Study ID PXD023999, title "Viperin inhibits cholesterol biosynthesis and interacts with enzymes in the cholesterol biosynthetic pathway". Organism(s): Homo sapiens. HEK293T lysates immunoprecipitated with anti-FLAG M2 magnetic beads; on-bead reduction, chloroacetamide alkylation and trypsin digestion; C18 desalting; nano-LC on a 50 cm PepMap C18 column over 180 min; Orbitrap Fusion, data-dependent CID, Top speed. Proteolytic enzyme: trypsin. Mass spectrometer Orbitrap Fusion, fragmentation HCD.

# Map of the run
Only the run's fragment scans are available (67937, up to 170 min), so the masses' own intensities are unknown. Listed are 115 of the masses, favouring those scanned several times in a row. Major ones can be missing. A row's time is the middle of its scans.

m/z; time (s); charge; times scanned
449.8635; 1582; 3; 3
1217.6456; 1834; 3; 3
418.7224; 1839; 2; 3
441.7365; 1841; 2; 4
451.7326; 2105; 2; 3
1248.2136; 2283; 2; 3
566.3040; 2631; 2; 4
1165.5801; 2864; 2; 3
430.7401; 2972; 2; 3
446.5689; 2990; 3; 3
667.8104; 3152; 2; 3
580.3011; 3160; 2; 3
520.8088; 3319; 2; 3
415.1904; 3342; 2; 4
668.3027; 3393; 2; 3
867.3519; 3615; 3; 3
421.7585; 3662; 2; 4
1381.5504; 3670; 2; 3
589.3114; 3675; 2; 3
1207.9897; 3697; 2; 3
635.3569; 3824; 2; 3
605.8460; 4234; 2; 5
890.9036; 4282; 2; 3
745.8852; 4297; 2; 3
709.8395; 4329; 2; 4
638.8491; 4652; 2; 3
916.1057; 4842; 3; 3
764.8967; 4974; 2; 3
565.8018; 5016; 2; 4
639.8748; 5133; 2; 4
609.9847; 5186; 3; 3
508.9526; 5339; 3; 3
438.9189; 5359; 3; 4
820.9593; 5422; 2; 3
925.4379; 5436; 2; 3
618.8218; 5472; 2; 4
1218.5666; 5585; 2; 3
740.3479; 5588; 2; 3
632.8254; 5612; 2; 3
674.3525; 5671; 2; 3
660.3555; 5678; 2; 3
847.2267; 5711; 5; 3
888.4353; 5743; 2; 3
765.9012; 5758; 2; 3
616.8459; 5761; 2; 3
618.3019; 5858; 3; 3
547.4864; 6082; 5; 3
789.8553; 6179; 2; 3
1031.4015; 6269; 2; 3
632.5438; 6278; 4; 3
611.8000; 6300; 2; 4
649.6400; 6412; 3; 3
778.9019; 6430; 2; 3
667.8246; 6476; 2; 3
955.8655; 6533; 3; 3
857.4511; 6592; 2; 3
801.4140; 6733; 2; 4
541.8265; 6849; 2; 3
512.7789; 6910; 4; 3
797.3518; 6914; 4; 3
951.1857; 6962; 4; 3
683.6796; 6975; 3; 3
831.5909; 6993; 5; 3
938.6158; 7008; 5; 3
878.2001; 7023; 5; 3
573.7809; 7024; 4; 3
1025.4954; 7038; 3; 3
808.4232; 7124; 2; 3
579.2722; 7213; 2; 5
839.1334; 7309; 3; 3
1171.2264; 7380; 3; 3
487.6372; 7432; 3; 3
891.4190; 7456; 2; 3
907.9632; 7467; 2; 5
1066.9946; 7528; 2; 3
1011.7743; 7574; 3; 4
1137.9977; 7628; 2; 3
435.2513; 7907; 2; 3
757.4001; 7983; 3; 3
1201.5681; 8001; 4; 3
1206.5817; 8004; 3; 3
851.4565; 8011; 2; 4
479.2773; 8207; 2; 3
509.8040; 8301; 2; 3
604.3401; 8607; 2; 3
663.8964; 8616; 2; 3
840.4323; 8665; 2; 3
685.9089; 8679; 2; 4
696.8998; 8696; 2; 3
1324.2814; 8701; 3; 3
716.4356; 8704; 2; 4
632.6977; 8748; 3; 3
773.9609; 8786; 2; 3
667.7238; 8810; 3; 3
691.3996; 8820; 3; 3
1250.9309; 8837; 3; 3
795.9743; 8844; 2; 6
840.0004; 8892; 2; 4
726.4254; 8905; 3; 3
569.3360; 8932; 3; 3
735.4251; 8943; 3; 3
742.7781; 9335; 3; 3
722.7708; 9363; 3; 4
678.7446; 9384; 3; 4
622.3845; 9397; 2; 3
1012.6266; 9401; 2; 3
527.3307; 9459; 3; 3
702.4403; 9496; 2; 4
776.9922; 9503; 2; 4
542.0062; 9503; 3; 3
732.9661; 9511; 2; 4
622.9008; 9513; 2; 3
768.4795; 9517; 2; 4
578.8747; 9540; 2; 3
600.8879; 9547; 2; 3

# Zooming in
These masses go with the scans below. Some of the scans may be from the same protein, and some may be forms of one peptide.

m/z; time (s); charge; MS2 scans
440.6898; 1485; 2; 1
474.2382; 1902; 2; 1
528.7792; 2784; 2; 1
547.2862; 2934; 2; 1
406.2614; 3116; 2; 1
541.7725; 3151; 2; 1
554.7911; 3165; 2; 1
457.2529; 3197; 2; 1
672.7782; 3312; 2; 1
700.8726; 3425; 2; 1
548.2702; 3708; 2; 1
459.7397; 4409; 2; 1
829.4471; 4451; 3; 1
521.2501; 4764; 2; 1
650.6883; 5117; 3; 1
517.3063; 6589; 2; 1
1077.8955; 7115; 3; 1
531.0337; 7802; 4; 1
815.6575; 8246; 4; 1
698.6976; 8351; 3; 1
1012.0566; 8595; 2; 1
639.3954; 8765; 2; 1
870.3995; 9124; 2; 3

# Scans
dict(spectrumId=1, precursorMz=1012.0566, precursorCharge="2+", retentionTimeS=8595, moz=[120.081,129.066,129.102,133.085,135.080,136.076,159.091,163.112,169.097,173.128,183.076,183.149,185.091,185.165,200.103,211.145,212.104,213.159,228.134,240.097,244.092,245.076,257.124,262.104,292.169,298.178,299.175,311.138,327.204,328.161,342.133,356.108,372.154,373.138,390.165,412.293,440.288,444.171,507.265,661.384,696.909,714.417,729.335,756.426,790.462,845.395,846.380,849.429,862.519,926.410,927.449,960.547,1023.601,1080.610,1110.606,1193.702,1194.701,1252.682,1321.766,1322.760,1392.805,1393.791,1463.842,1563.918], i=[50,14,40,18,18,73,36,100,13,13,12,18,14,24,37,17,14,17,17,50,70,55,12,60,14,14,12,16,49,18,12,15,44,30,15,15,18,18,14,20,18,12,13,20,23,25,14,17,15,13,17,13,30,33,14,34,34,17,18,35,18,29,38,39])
Likeliest peptide: LVNLYGLLHGLQAAVAQQD
Confidence: 0.99
Could also be: -
Assignments: 136.076: imm(Y) | 185.165: a2 | 200.103: int. QA | 213.159: b2 | 228.134: int. NL | 244.092: y2-18 | 245.076: y2-17 | 257.124: int. QQ | 262.104: y2 | 327.204: b3 | 328.161: int. AQQ | 372.154: y3-18 | 373.138: y3-17 | 390.165: y3 | 412.293: a4 | 440.288: b4 | 444.171: y4-17 | 661.384: b12(2+) | 696.909: b13(2+) | 756.426: b7-17 | 1023.601: b9 | 1193.702: b11 | 1194.701: b11 M+1 | 1321.766: b12 | 1392.805: b13 | 1463.842: b14

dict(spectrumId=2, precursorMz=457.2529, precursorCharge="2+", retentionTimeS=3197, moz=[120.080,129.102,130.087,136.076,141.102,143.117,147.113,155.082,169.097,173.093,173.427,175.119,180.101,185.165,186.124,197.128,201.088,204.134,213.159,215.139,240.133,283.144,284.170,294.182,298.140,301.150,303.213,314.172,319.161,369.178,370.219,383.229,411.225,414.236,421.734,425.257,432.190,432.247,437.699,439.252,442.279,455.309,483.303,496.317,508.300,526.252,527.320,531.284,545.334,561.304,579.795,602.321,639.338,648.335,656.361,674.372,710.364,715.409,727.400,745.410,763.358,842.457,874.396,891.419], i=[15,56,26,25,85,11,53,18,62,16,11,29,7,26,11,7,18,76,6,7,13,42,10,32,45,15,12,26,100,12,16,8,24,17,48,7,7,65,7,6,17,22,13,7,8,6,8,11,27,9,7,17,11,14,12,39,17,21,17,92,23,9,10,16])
Likeliest peptide: APAEILN[+0.9840]GK
Confidence: 0.99
Could also be: -
Assignments: 129.102: y1-18 | 130.087: y1-17 | 141.102: a2 | 147.113: y1 | 169.097: b2 | 173.093: int. AE-28 | 186.124: y2-18 | 201.088: int. AE | 204.134: y2 | 240.133: b3 | 298.140: int. PAE | 301.150: y3-18 | 314.172: int. AEI | 319.161: y3 | 369.178: b4 | 411.225: int. PAEI | 414.236: y4-18 | 421.734: y8(2+) | 432.247: y4 | 545.334: y5 | 639.338: int. PAEILN[+0.9840] | 656.361: y6-18 | 674.372: y6 | 727.400: y7-18 | 745.410: y7 | 842.457: y8

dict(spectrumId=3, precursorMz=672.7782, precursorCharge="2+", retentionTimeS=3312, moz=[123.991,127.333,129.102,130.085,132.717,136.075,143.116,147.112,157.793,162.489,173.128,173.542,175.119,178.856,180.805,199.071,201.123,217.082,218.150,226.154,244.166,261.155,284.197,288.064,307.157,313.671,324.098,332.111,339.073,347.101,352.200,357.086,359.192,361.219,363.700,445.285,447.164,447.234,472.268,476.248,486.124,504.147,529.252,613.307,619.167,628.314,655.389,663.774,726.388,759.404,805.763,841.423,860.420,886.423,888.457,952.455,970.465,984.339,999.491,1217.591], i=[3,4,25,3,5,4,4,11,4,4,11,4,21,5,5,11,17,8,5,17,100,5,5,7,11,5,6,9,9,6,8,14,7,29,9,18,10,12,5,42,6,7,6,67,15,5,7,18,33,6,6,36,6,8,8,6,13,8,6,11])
Likeliest peptide: C[+39.9949]GSSEDLHDSVR
Confidence: 0.70
Could also be: -
Assignments: 175.119: y1 | 199.071: int. SE-18 | 217.082: int. SE | 288.064: b3 | 332.111: int. SED | 357.086: b4-18 | 361.219: y3 | 363.700: y6(2+) | 476.248: y4 | 486.124: b5-18 | 504.147: b5 | 529.252: y9(2+) | 613.307: y5 | 619.167: b6 | 663.774: parent-18(2+) | 726.388: y6 | 841.423: y7 | 952.455: y8-18 | 970.465: y8 | 984.339: b9

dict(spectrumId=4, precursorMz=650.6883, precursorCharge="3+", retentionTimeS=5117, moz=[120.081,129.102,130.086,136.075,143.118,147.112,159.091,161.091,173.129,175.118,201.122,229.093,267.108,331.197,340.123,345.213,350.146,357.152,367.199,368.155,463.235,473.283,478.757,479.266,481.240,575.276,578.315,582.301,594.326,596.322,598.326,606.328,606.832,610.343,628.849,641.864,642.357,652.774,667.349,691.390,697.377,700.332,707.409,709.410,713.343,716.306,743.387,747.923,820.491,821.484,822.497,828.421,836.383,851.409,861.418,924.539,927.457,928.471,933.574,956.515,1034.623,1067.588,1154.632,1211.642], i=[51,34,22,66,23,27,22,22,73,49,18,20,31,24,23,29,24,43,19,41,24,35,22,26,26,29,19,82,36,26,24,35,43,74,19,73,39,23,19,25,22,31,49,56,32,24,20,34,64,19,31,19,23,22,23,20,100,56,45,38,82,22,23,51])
Likeliest peptide: NNQVLGIGSGSTIVHAVQR
Confidence: 0.99
Could also be: -
Assignments: 175.118: y1 | 229.093: b2 | 340.123: b3-17 | 357.152: b3 | 473.283: y4 | 606.328: y12(2+) | 606.832: y12(2+) M+1 | 610.343: y5 | 691.390: y14(2+) | 709.410: y6 | 747.923: y15(2+) | 822.497: y7 | 1067.588: y10 | 1154.632: y11 | 1211.642: y12

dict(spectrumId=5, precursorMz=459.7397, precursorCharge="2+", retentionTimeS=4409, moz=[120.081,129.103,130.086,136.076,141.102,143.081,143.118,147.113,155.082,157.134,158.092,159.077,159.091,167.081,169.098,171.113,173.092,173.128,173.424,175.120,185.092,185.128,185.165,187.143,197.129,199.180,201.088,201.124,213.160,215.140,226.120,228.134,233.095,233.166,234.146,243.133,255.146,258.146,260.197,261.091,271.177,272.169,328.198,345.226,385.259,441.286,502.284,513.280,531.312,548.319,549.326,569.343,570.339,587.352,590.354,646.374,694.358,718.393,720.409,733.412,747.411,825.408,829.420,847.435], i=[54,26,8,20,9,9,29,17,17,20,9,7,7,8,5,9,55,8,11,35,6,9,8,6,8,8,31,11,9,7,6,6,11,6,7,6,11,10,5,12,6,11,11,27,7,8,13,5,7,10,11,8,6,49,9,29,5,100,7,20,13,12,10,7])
Likeliest peptide: AEMELGLR
Confidence: 0.99
Could also be: -
Assignments: 158.092: y1-17 | 173.092: a2 | 175.120: y1 | 201.088: b2 | 271.177: y2-17 | 328.198: y3-17 | 345.226: y3 | 441.286: y4-17 | 569.343: y5-18 | 587.352: y5 | 718.393: y6 | 829.420: y7-18 | 847.435: y7

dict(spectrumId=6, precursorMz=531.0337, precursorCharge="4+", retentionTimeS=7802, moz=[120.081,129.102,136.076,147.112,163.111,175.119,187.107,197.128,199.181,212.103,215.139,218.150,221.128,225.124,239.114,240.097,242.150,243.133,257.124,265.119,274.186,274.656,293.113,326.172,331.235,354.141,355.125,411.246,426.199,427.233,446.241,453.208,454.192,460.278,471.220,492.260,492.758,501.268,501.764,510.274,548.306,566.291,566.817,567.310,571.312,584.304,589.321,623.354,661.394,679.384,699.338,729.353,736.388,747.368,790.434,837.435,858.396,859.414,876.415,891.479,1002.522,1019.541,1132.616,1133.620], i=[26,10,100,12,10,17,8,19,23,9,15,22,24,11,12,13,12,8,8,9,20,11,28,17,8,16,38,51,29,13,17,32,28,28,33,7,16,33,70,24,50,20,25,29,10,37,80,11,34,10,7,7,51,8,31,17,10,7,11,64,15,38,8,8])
Likeliest peptide: QQDVIYELIQTELHHVR
Confidence: 0.99
Could also be: -
Assignments: 136.076: imm(Y) | 175.119: y1 | 215.139: int. EL-28 | 225.124: int. EL-18 | 239.114: b2-18 | 240.097: b2-17 | 242.150: int. IQ | 243.133: int. EL | 257.124: b2 | 265.119: int. YE-28 | 274.186: y2 | 274.656: y4(2+) | 293.113: int. YE | 354.141: b3-18 | 355.125: b3-17 | 411.246: y3 | 446.241: y7(2+) | 453.208: b4-18 | 454.192: b4-17 | 471.220: b4 | 501.268: y8-18(2+) | 501.764: y8-17(2+) | 510.274: y8(2+) | 548.306: y4 | 566.291: b5-18 | 566.817: y9(2+) | 584.304: b5 | 623.354: y10(2+) | 661.394: y5 | 729.353: b6-18 | 747.368: b6 | 790.434: y6 | 858.396: b7-18 | 876.415: b7 | 891.479: y7 | 1002.522: y8-17 | 1019.541: y8 | 1132.616: y9 | 1133.620: y9 M+1

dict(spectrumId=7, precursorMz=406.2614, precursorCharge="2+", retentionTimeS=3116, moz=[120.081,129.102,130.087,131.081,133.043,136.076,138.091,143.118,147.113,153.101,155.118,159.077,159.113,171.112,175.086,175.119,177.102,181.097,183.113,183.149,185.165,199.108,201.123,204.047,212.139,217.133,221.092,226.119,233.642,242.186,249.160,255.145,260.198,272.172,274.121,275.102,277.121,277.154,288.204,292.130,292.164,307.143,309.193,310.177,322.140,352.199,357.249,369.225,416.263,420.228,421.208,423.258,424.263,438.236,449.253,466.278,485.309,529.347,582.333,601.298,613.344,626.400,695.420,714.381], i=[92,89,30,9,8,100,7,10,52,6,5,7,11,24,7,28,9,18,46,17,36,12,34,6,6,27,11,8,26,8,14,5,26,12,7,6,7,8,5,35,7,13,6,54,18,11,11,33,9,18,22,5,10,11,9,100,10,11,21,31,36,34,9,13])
Likeliest peptide: KGPIQLR
Confidence: 0.90
Could also be: -
Assignments: 175.119: y1 | 288.204: y2 | 416.263: y3 | 529.347: y4 | 626.400: y5

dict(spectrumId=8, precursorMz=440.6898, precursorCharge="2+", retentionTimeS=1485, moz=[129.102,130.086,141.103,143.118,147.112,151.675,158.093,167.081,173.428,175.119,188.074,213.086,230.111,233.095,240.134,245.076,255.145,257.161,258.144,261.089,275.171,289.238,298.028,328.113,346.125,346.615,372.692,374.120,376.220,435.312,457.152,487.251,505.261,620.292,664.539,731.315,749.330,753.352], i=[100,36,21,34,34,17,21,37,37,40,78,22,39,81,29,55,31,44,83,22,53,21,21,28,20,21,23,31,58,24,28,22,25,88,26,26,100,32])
Likeliest peptide: MEDETQK
Confidence: 0.99
Could also be: -
Assignments: 129.102: y1-18 | 130.086: y1-17 | 147.112: y1 | 230.111: int. TQ | 233.095: a2 | 245.076: int. ED | 257.161: y2-18 | 258.144: y2-17 | 261.089: b2 | 275.171: y2 | 328.113: int. DET-18 | 346.125: int. DET | 374.120: int. EDE | 376.220: y3 | 487.251: y4-18 | 505.261: y4 | 620.292: y5 | 731.315: y6-18 | 749.330: y6

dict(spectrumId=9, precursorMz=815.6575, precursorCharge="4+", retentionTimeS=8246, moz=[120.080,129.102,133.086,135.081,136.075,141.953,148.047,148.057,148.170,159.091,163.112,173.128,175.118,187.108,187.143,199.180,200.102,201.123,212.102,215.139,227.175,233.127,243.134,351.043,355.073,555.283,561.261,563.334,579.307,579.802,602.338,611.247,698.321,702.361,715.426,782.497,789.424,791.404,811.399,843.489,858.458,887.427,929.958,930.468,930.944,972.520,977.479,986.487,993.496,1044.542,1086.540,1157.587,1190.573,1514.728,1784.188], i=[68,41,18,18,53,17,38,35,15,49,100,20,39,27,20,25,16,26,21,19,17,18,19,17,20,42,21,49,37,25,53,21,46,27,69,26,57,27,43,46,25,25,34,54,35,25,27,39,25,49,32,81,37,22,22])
Likeliest peptide: RGIQFLQEQGMLGTSVEDIAQFLHQEER
Confidence: 0.90
Could also be: -
Assignments: 120.080: imm(F) | 175.118: y1 | 561.261: y4 | 579.307: b10(2+) | 602.338: b5 | 698.321: y5 | 715.426: b6 | 811.399: y6 | 843.489: b7 | 929.958: y16(2+) | 930.468: y16(2+) M+1 | 972.520: b8 | 977.479: y17-18(2+) | 986.487: y17(2+) | 1086.540: y8 | 1157.587: b10 | 1514.728: y12

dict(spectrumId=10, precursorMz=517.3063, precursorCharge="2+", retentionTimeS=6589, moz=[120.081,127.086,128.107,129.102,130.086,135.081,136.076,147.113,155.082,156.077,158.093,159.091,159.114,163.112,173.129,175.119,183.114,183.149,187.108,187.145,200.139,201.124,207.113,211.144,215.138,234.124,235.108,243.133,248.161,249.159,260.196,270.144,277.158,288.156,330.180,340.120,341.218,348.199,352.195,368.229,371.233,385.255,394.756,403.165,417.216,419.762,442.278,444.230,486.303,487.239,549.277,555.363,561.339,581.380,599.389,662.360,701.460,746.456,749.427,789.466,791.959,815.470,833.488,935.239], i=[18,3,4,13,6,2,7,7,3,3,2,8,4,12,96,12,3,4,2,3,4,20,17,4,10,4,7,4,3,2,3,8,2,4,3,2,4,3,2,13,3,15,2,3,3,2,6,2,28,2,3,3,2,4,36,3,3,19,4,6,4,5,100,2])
Likeliest peptide: SISFLTPLR
Confidence: 0.99
Could also be: -
Assignments: 120.081: imm(F) | 158.093: y1-17 | 173.129: a2 | 175.119: y1 | 183.114: b2-18 | 183.149: int. PL-28 | 187.145: int. LT-28 | 201.124: b2 | 207.113: int. SF-28 | 211.144: int. PL | 215.138: int. LT | 235.108: int. SF | 270.144: b3-18 | 288.156: b3 | 368.229: y3-17 | 385.255: y3 | 417.216: b4-18 | 486.303: y4 | 581.380: y5-18 | 599.389: y5 | 746.456: y6 | 815.470: y7-18 | 833.488: y7

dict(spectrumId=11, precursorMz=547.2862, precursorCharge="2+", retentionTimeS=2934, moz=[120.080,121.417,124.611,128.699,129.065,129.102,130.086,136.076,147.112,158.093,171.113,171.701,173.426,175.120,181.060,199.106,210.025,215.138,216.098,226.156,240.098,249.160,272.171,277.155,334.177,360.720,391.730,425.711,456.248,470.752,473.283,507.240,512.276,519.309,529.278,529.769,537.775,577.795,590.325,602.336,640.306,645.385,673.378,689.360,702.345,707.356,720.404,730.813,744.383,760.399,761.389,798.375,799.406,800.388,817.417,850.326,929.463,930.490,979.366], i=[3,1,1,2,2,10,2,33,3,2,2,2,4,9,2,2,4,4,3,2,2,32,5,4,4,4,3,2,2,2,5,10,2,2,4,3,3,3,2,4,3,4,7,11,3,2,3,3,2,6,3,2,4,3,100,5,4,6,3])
Likeliest peptide: YIGASEQAVR
Confidence: 0.99
Could also be: -
Assignments: 129.065: int. GA | 136.076: imm(Y) | 158.093: y1-17 | 171.113: int. IG | 175.120: y1 | 216.098: int. GAS | 249.160: a2 | 277.155: b2 | 334.177: b3 | 473.283: y4 | 602.336: y5 | 689.360: y6 | 760.399: y7 | 799.406: y8-18 | 800.388: y8-17 | 817.417: y8 | 930.490: y9

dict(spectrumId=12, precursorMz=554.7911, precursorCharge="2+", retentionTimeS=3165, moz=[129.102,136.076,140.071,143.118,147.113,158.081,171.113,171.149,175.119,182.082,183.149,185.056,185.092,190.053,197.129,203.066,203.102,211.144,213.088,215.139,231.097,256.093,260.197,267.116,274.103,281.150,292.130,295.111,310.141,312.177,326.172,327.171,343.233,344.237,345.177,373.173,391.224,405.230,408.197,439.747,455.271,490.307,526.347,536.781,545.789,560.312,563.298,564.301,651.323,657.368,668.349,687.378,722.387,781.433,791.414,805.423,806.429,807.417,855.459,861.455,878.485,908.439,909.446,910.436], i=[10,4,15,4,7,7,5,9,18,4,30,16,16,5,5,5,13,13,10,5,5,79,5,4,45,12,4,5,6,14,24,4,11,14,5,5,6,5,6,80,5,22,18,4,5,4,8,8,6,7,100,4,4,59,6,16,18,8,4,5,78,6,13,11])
Likeliest peptide: ETPLDLQHR
Confidence: 0.99
Could also be: -
Assignments: 175.119: y1 | 183.149: int. PL-28 | 203.102: a2 | 211.144: int. PL | 213.088: b2-18 | 231.097: b2 | 310.141: b3-18 | 312.177: y2 | 326.172: int. PLD | 391.224: y6(2+) | 439.747: y7(2+) | 545.789: parent-18(2+) | 668.349: y5 | 781.433: y6 | 861.455: y7-17 | 878.485: y7

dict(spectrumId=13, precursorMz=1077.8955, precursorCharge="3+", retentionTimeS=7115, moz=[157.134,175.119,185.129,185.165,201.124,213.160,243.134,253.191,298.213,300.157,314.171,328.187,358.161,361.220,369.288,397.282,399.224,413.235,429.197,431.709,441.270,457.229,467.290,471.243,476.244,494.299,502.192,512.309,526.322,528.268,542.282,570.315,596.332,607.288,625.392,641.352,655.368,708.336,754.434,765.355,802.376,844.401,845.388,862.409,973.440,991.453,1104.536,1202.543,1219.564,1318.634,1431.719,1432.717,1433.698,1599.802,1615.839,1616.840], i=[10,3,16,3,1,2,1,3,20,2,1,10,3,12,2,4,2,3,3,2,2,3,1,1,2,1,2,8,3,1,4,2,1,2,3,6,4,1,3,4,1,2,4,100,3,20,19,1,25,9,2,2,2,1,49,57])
Likeliest peptide: VLQ[+0.9840]GLEIELQSQLSMKASLENSLEETKGR
Confidence: 0.85
Could also be: -
Assignments: 175.119: y1 | 185.165: a2 | 213.160: b2 | 399.224: b4 | 494.299: b5-18 | 512.309: b5 | 641.352: b6 | 754.434: b7

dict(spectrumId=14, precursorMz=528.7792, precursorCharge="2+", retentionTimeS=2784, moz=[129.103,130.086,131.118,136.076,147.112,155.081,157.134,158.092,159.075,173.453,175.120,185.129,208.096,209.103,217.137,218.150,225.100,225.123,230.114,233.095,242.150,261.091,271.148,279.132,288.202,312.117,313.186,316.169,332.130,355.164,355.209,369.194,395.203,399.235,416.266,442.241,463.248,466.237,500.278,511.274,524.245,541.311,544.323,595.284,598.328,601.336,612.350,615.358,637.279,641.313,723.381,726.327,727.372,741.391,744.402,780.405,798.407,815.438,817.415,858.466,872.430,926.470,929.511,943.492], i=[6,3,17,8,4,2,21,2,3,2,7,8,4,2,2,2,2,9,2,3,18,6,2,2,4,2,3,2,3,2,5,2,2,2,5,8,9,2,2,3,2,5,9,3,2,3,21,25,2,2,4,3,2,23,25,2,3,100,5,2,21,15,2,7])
Likeliest peptide: ALMEAVSHAK
Confidence: 0.99
Could also be: -
Assignments: 129.103: y1-18 | 130.086: y1-17 | 147.112: y1 | 157.134: a2 | 185.129: b2 | 218.150: y2 | 316.169: b3 | 332.130: int. MEA | 355.209: y3 | 395.203: int. AVSH | 442.241: y4 | 541.311: y5 | 612.350: y6 | 723.381: y7-18 | 741.391: y7 | 872.430: y8
Probably mixed in: LQAEAQQLR (2+, m/z 528.79): 175.120: y1 | 242.150: b2 | 288.202: y2 | 313.186: b3 | 544.323: y4 | 615.358: y5 | 744.402: y6 | 815.438: y7 | 943.492: y8

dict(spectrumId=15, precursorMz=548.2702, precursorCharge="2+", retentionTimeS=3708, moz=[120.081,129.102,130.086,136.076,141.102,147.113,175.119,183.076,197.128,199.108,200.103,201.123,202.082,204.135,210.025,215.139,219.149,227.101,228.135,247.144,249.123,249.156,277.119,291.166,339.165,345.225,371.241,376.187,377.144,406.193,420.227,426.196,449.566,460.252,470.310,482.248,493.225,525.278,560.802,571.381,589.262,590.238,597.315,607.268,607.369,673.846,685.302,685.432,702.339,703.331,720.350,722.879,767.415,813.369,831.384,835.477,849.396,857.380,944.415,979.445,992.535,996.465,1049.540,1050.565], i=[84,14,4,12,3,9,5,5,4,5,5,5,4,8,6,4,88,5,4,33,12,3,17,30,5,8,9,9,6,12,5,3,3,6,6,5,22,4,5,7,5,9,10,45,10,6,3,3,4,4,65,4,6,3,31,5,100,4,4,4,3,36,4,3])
Likeliest peptide: VFELNSDSGK
Confidence: 0.99
Could also be: -
Assignments: 120.081: imm(F) | 129.102: y1-18 | 130.086: y1-17 | 147.113: y1 | 202.082: int. NS | 204.135: y2 | 219.149: a2 | 228.135: int. LN | 247.144: b2 | 249.123: int. FE-28 | 277.119: int. FE | 291.166: y3 | 376.187: b3 | 406.193: y4 | 493.225: y5 | 589.262: y6-18 | 590.238: y6-17 | 607.268: y6 | 702.339: y7-18 | 703.331: y7-17 | 720.350: y7 | 831.384: y8-18 | 849.396: y8 | 979.445: y9-17 | 996.465: y9

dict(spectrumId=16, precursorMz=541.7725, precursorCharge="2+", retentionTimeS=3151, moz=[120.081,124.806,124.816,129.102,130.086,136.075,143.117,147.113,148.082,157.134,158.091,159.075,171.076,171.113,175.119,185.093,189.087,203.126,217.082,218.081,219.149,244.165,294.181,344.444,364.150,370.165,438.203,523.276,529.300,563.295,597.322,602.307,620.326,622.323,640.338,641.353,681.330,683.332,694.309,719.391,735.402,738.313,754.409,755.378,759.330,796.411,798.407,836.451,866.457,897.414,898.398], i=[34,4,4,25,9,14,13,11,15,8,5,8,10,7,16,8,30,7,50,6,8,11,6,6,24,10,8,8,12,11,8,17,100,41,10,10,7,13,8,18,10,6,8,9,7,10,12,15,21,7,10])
Likeliest peptide: SEFVPSTSTK
Confidence: 0.99
Could also be: -
Assignments: 120.081: imm(F) | 129.102: y1-18 | 130.086: y1-17 | 147.113: y1 | 185.093: int. PS | 189.087: a2 | 217.082: b2 | 364.150: b3 | 523.276: y5 | 602.307: y6-18 | 620.326: y6 | 719.391: y7 | 866.457: y8

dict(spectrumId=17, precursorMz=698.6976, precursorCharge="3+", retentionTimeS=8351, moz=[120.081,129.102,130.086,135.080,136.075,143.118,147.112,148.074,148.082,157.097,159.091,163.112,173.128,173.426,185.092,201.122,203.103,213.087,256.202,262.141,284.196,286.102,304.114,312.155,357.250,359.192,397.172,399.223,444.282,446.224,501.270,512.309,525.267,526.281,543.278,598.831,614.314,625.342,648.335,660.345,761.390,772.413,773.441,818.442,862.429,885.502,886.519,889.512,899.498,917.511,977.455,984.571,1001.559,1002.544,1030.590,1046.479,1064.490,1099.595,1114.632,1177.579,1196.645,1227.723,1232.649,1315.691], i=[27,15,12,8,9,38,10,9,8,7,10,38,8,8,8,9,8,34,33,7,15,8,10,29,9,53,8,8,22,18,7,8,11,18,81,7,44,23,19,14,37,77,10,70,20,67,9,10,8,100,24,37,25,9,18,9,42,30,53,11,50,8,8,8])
Likeliest peptide: KGLSDFLGVISDTFAPSPDK
Confidence: 0.99
Could also be: -
Assignments: 120.081: imm(F) | 129.102: y1-18 | 130.086: y1-17 | 147.112: y1 | 157.097: int. GV | 173.128: int. LS-28 | 185.092: int. PS | 201.122: int. LS | 213.087: int. PD | 262.141: y2 | 286.102: int. SDT-18 | 304.114: int. SDT | 359.192: y3 | 397.172: int. PSPD | 446.224: y4 | 501.270: b5 | 525.267: y5-18 | 543.278: y5 | 614.314: y6 | 648.335: b6 | 761.390: y7 | 818.442: b8 | 862.429: y8 | 889.512: a9 | 899.498: b9-18 | 917.511: b9 | 977.455: y9 | 1030.590: b10 | 1046.479: y10-18 | 1064.490: y10 | 1177.579: y11 | 1232.649: b12 | 1315.691: b13-18

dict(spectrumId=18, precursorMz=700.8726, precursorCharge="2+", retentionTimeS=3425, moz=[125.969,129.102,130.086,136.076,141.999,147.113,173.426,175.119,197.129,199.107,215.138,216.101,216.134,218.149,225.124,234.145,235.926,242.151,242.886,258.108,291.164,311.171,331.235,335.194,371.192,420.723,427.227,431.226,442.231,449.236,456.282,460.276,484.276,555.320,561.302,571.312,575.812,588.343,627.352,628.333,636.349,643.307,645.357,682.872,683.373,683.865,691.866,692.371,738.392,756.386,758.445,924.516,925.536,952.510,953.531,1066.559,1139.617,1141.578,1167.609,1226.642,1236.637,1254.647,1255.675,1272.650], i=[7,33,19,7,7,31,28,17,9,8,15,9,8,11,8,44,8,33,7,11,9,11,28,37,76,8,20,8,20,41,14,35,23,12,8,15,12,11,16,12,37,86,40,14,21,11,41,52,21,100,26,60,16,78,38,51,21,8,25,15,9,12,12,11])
Likeliest peptide: EIREDLPVNTSK
Confidence: 0.99
Could also be: -
Assignments: 129.102: y1-18 | 130.086: y1-17 | 147.113: y1 | 197.129: int. PV | 215.138: a2 | 216.134: y2-18 | 225.124: b2-18 | 234.145: y2 | 311.171: int. PVN | 335.194: y3 | 427.227: b7(2+) | 431.226: y4-18 | 449.236: y4 | 627.352: y6-18 | 628.333: y6-17 | 636.349: y11(2+) | 643.307: b5 | 645.357: y6 | 691.866: parent-18(2+) | 692.371: parent-17(2+) | 738.392: b6-18 | 756.386: b6 | 758.445: y7 | 924.516: a8 | 952.510: b8 | 1066.559: b9 | 1141.578: y10-17 | 1167.609: b10 | 1226.642: a11 | 1236.637: b11-18 | 1254.647: b11

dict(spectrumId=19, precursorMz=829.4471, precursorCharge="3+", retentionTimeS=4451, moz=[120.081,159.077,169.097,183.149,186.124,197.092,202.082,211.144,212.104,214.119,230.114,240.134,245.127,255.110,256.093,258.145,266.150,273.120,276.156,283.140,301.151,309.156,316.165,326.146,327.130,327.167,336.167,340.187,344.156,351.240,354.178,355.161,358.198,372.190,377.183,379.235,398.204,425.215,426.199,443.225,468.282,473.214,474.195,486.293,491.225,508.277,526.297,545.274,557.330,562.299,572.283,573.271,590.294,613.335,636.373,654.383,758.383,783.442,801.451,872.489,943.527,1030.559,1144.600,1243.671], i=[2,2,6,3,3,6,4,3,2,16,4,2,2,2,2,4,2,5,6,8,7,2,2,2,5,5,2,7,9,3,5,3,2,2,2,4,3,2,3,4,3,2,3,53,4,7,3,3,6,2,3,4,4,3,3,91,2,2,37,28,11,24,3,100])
Likeliest peptide: none found

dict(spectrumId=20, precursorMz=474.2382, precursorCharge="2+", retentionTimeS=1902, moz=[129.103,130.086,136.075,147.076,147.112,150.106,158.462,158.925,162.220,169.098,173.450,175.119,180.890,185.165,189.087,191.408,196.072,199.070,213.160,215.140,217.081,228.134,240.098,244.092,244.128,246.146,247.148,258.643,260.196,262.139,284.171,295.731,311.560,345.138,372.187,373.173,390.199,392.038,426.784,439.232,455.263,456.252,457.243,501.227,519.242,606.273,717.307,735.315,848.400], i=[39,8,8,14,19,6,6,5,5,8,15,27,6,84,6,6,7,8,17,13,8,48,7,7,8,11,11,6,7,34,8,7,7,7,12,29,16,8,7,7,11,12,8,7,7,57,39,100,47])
Likeliest peptide: VLESEQDK
Confidence: 0.99
Could also be: -
Assignments: 129.103: y1-18 | 130.086: y1-17 | 147.112: y1 | 185.165: a2 | 189.087: int. ES-28 | 199.070: int. ES-18 | 213.160: b2 | 217.081: int. ES | 244.092: int. QD | 244.128: y2-18 | 262.139: y2 | 345.138: int. SEQ | 372.187: y3-18 | 373.173: y3-17 | 390.199: y3 | 501.227: y4-18 | 519.242: y4 | 606.273: y5 | 717.307: y6-18 | 735.315: y6 | 848.400: y7

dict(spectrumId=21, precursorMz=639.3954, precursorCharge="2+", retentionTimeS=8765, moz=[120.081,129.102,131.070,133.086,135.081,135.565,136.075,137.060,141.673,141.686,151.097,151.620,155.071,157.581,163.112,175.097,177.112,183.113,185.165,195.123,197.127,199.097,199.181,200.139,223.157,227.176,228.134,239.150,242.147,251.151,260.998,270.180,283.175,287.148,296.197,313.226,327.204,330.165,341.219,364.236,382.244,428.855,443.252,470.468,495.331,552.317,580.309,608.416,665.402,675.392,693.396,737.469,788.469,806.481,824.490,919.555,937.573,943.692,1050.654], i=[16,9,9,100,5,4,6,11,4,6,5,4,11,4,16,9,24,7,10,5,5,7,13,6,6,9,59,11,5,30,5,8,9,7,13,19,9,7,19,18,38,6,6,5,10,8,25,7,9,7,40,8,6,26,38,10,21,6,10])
Likeliest peptide: AGVLLSEILHLL
Confidence: 0.99
Could also be: -
Assignments: 200.139: a3 | 227.176: y2-18 | 228.134: b3 | 270.180: int. GVL | 313.226: a4 | 330.165: int. LSE | 341.219: b4 | 364.236: y3-18 | 382.244: y3 | 443.252: int. LLSE | 495.331: y4 | 608.416: y5 | 806.481: y7-18 | 824.490: y7 | 919.555: y8-18 | 937.573: y8 | 1050.654: y9

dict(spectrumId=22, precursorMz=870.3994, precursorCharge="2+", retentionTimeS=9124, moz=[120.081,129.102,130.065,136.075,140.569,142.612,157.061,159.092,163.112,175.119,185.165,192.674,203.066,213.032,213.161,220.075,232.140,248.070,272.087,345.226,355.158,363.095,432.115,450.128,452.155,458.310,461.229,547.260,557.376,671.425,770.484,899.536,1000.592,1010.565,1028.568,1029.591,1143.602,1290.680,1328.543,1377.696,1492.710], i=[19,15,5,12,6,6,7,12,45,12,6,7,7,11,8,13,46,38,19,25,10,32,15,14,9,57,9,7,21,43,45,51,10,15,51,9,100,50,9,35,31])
Likeliest peptide: unknown

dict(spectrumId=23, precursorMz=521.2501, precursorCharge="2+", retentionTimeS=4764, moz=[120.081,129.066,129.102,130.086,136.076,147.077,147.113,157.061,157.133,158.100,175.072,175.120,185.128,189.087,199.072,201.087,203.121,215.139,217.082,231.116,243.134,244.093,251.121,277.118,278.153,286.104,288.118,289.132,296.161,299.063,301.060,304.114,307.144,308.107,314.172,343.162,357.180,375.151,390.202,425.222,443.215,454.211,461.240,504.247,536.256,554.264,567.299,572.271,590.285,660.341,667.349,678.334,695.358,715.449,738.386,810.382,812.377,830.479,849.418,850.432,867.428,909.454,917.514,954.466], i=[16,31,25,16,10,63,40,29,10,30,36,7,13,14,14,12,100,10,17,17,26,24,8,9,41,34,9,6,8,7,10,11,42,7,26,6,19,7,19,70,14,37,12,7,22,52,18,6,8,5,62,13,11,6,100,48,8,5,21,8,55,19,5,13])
Likeliest peptide: SSEALEFMK
Confidence: 0.99
Could also be: -
Assignments: 120.081: imm(F) | 129.102: y1-18 | 130.086: y1-17 | 147.077: a2 | 147.113: y1 | 157.061: b2-18 | 157.133: int. AL-28 | 175.072: b2 | 185.128: int. AL | 189.087: int. SE-28 | 199.072: int. SE-18 | 201.087: int. EA | 215.139: int. LE-28 | 217.082: int. SE | 243.134: int. LE | 277.118: int. EF | 278.153: y2 | 286.104: b3-18 | 288.118: int. SEA | 296.161: int. EAL-18 | 304.114: b3 | 314.172: int. EAL | 375.151: b4 | 390.202: int. LEF | 425.222: y3 | 443.215: int. EALE | 461.240: int. ALEF | 536.256: y4-18 | 554.264: y4 | 667.349: y5 | 738.386: y6 | 849.418: y7-18 | 867.428: y7 | 954.466: y8
Probably mixed in: MVDQLFC[+57.0215]K (2+, m/z 520.75): 231.116: b2 | 307.144: y2 | 454.211: y3 | 567.299: y4 | 695.358: y5 | 810.382: y6 | 909.454: y7

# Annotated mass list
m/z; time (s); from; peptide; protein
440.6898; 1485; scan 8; MEDETQK; PITPNB
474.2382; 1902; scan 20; VLESEQDK; EIF4G3
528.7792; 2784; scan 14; ALMEAVSHAK; ARFGEF2
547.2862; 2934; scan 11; YIGASEQAVR; PEX1
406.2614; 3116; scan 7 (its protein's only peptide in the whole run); KGPIQLR; RTL4 (rests on one peptide)
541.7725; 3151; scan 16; SEFVPSTSTK; VPS13D
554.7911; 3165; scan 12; ETPLDLQHR; ALG1
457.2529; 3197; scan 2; APAEILN[+0.9840]GK; MTHFD1
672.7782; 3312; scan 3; C[+39.9949]GSSEDLHDSVR (uncertain); HDGFL2, if the peptide is right
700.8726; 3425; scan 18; EIREDLPVNTSK; MTDH
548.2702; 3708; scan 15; VFELNSDSGK; BSDC1
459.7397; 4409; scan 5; AEMELGLR; HK1
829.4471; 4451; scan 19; unknown; -
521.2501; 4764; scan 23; SSEALEFMK; BSDC1
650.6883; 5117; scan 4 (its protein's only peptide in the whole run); NNQVLGIGSGSTIVHAVQR; RPIA (rests on one peptide)
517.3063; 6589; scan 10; SISFLTPLR; SH3GLB2
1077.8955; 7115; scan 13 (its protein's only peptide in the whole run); VLQ[+0.9840]GLEIELQSQLSMKASLENSLEETKGR; KRT16 (or a close relative), a contaminant (rests on one peptide)
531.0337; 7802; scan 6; QQDVIYELIQTELHHVR; ARHGEF2
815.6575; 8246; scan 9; RGIQFLQEQGMLGTSVEDIAQFLHQEER; ARFGEF2
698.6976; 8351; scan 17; KGLSDFLGVISDTFAPSPDK; BSDC1
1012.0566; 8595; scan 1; LVNLYGLLHGLQAAVAQQD; ARHGEF2
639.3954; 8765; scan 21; AGVLLSEILHLL; EIF4G3
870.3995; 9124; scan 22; unknown; -

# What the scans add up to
- Scans 1 and 6: 2 peptides of Rho guanine nucleotide exchange factor 2 (ARHGEF2, Q92974). These scans cover residues 236-252 and 742-760 of its 986 residues.
- Scans 9 and 14: 2 peptides of Brefeldin A-inhibited guanine nucleotide-exchange protein 2 (ARFGEF2, Q9Y6D5). These scans cover residues 660-687 and 869-878 of its 1785 residues.
- Scans 15, 17 and 23: 3 peptides of BSD domain-containing protein 1 (BSDC1, Q9NW68). These scans cover residues 25-33, 76-95 and 367-376 of its 430 residues.
- Scans 20 and 21: 2 peptides of Eukaryotic translation initiation factor 4 gamma 3 (EIF4G3, O43432). These scans cover residues 540-547 and 1352-1363 of its 1585 residues.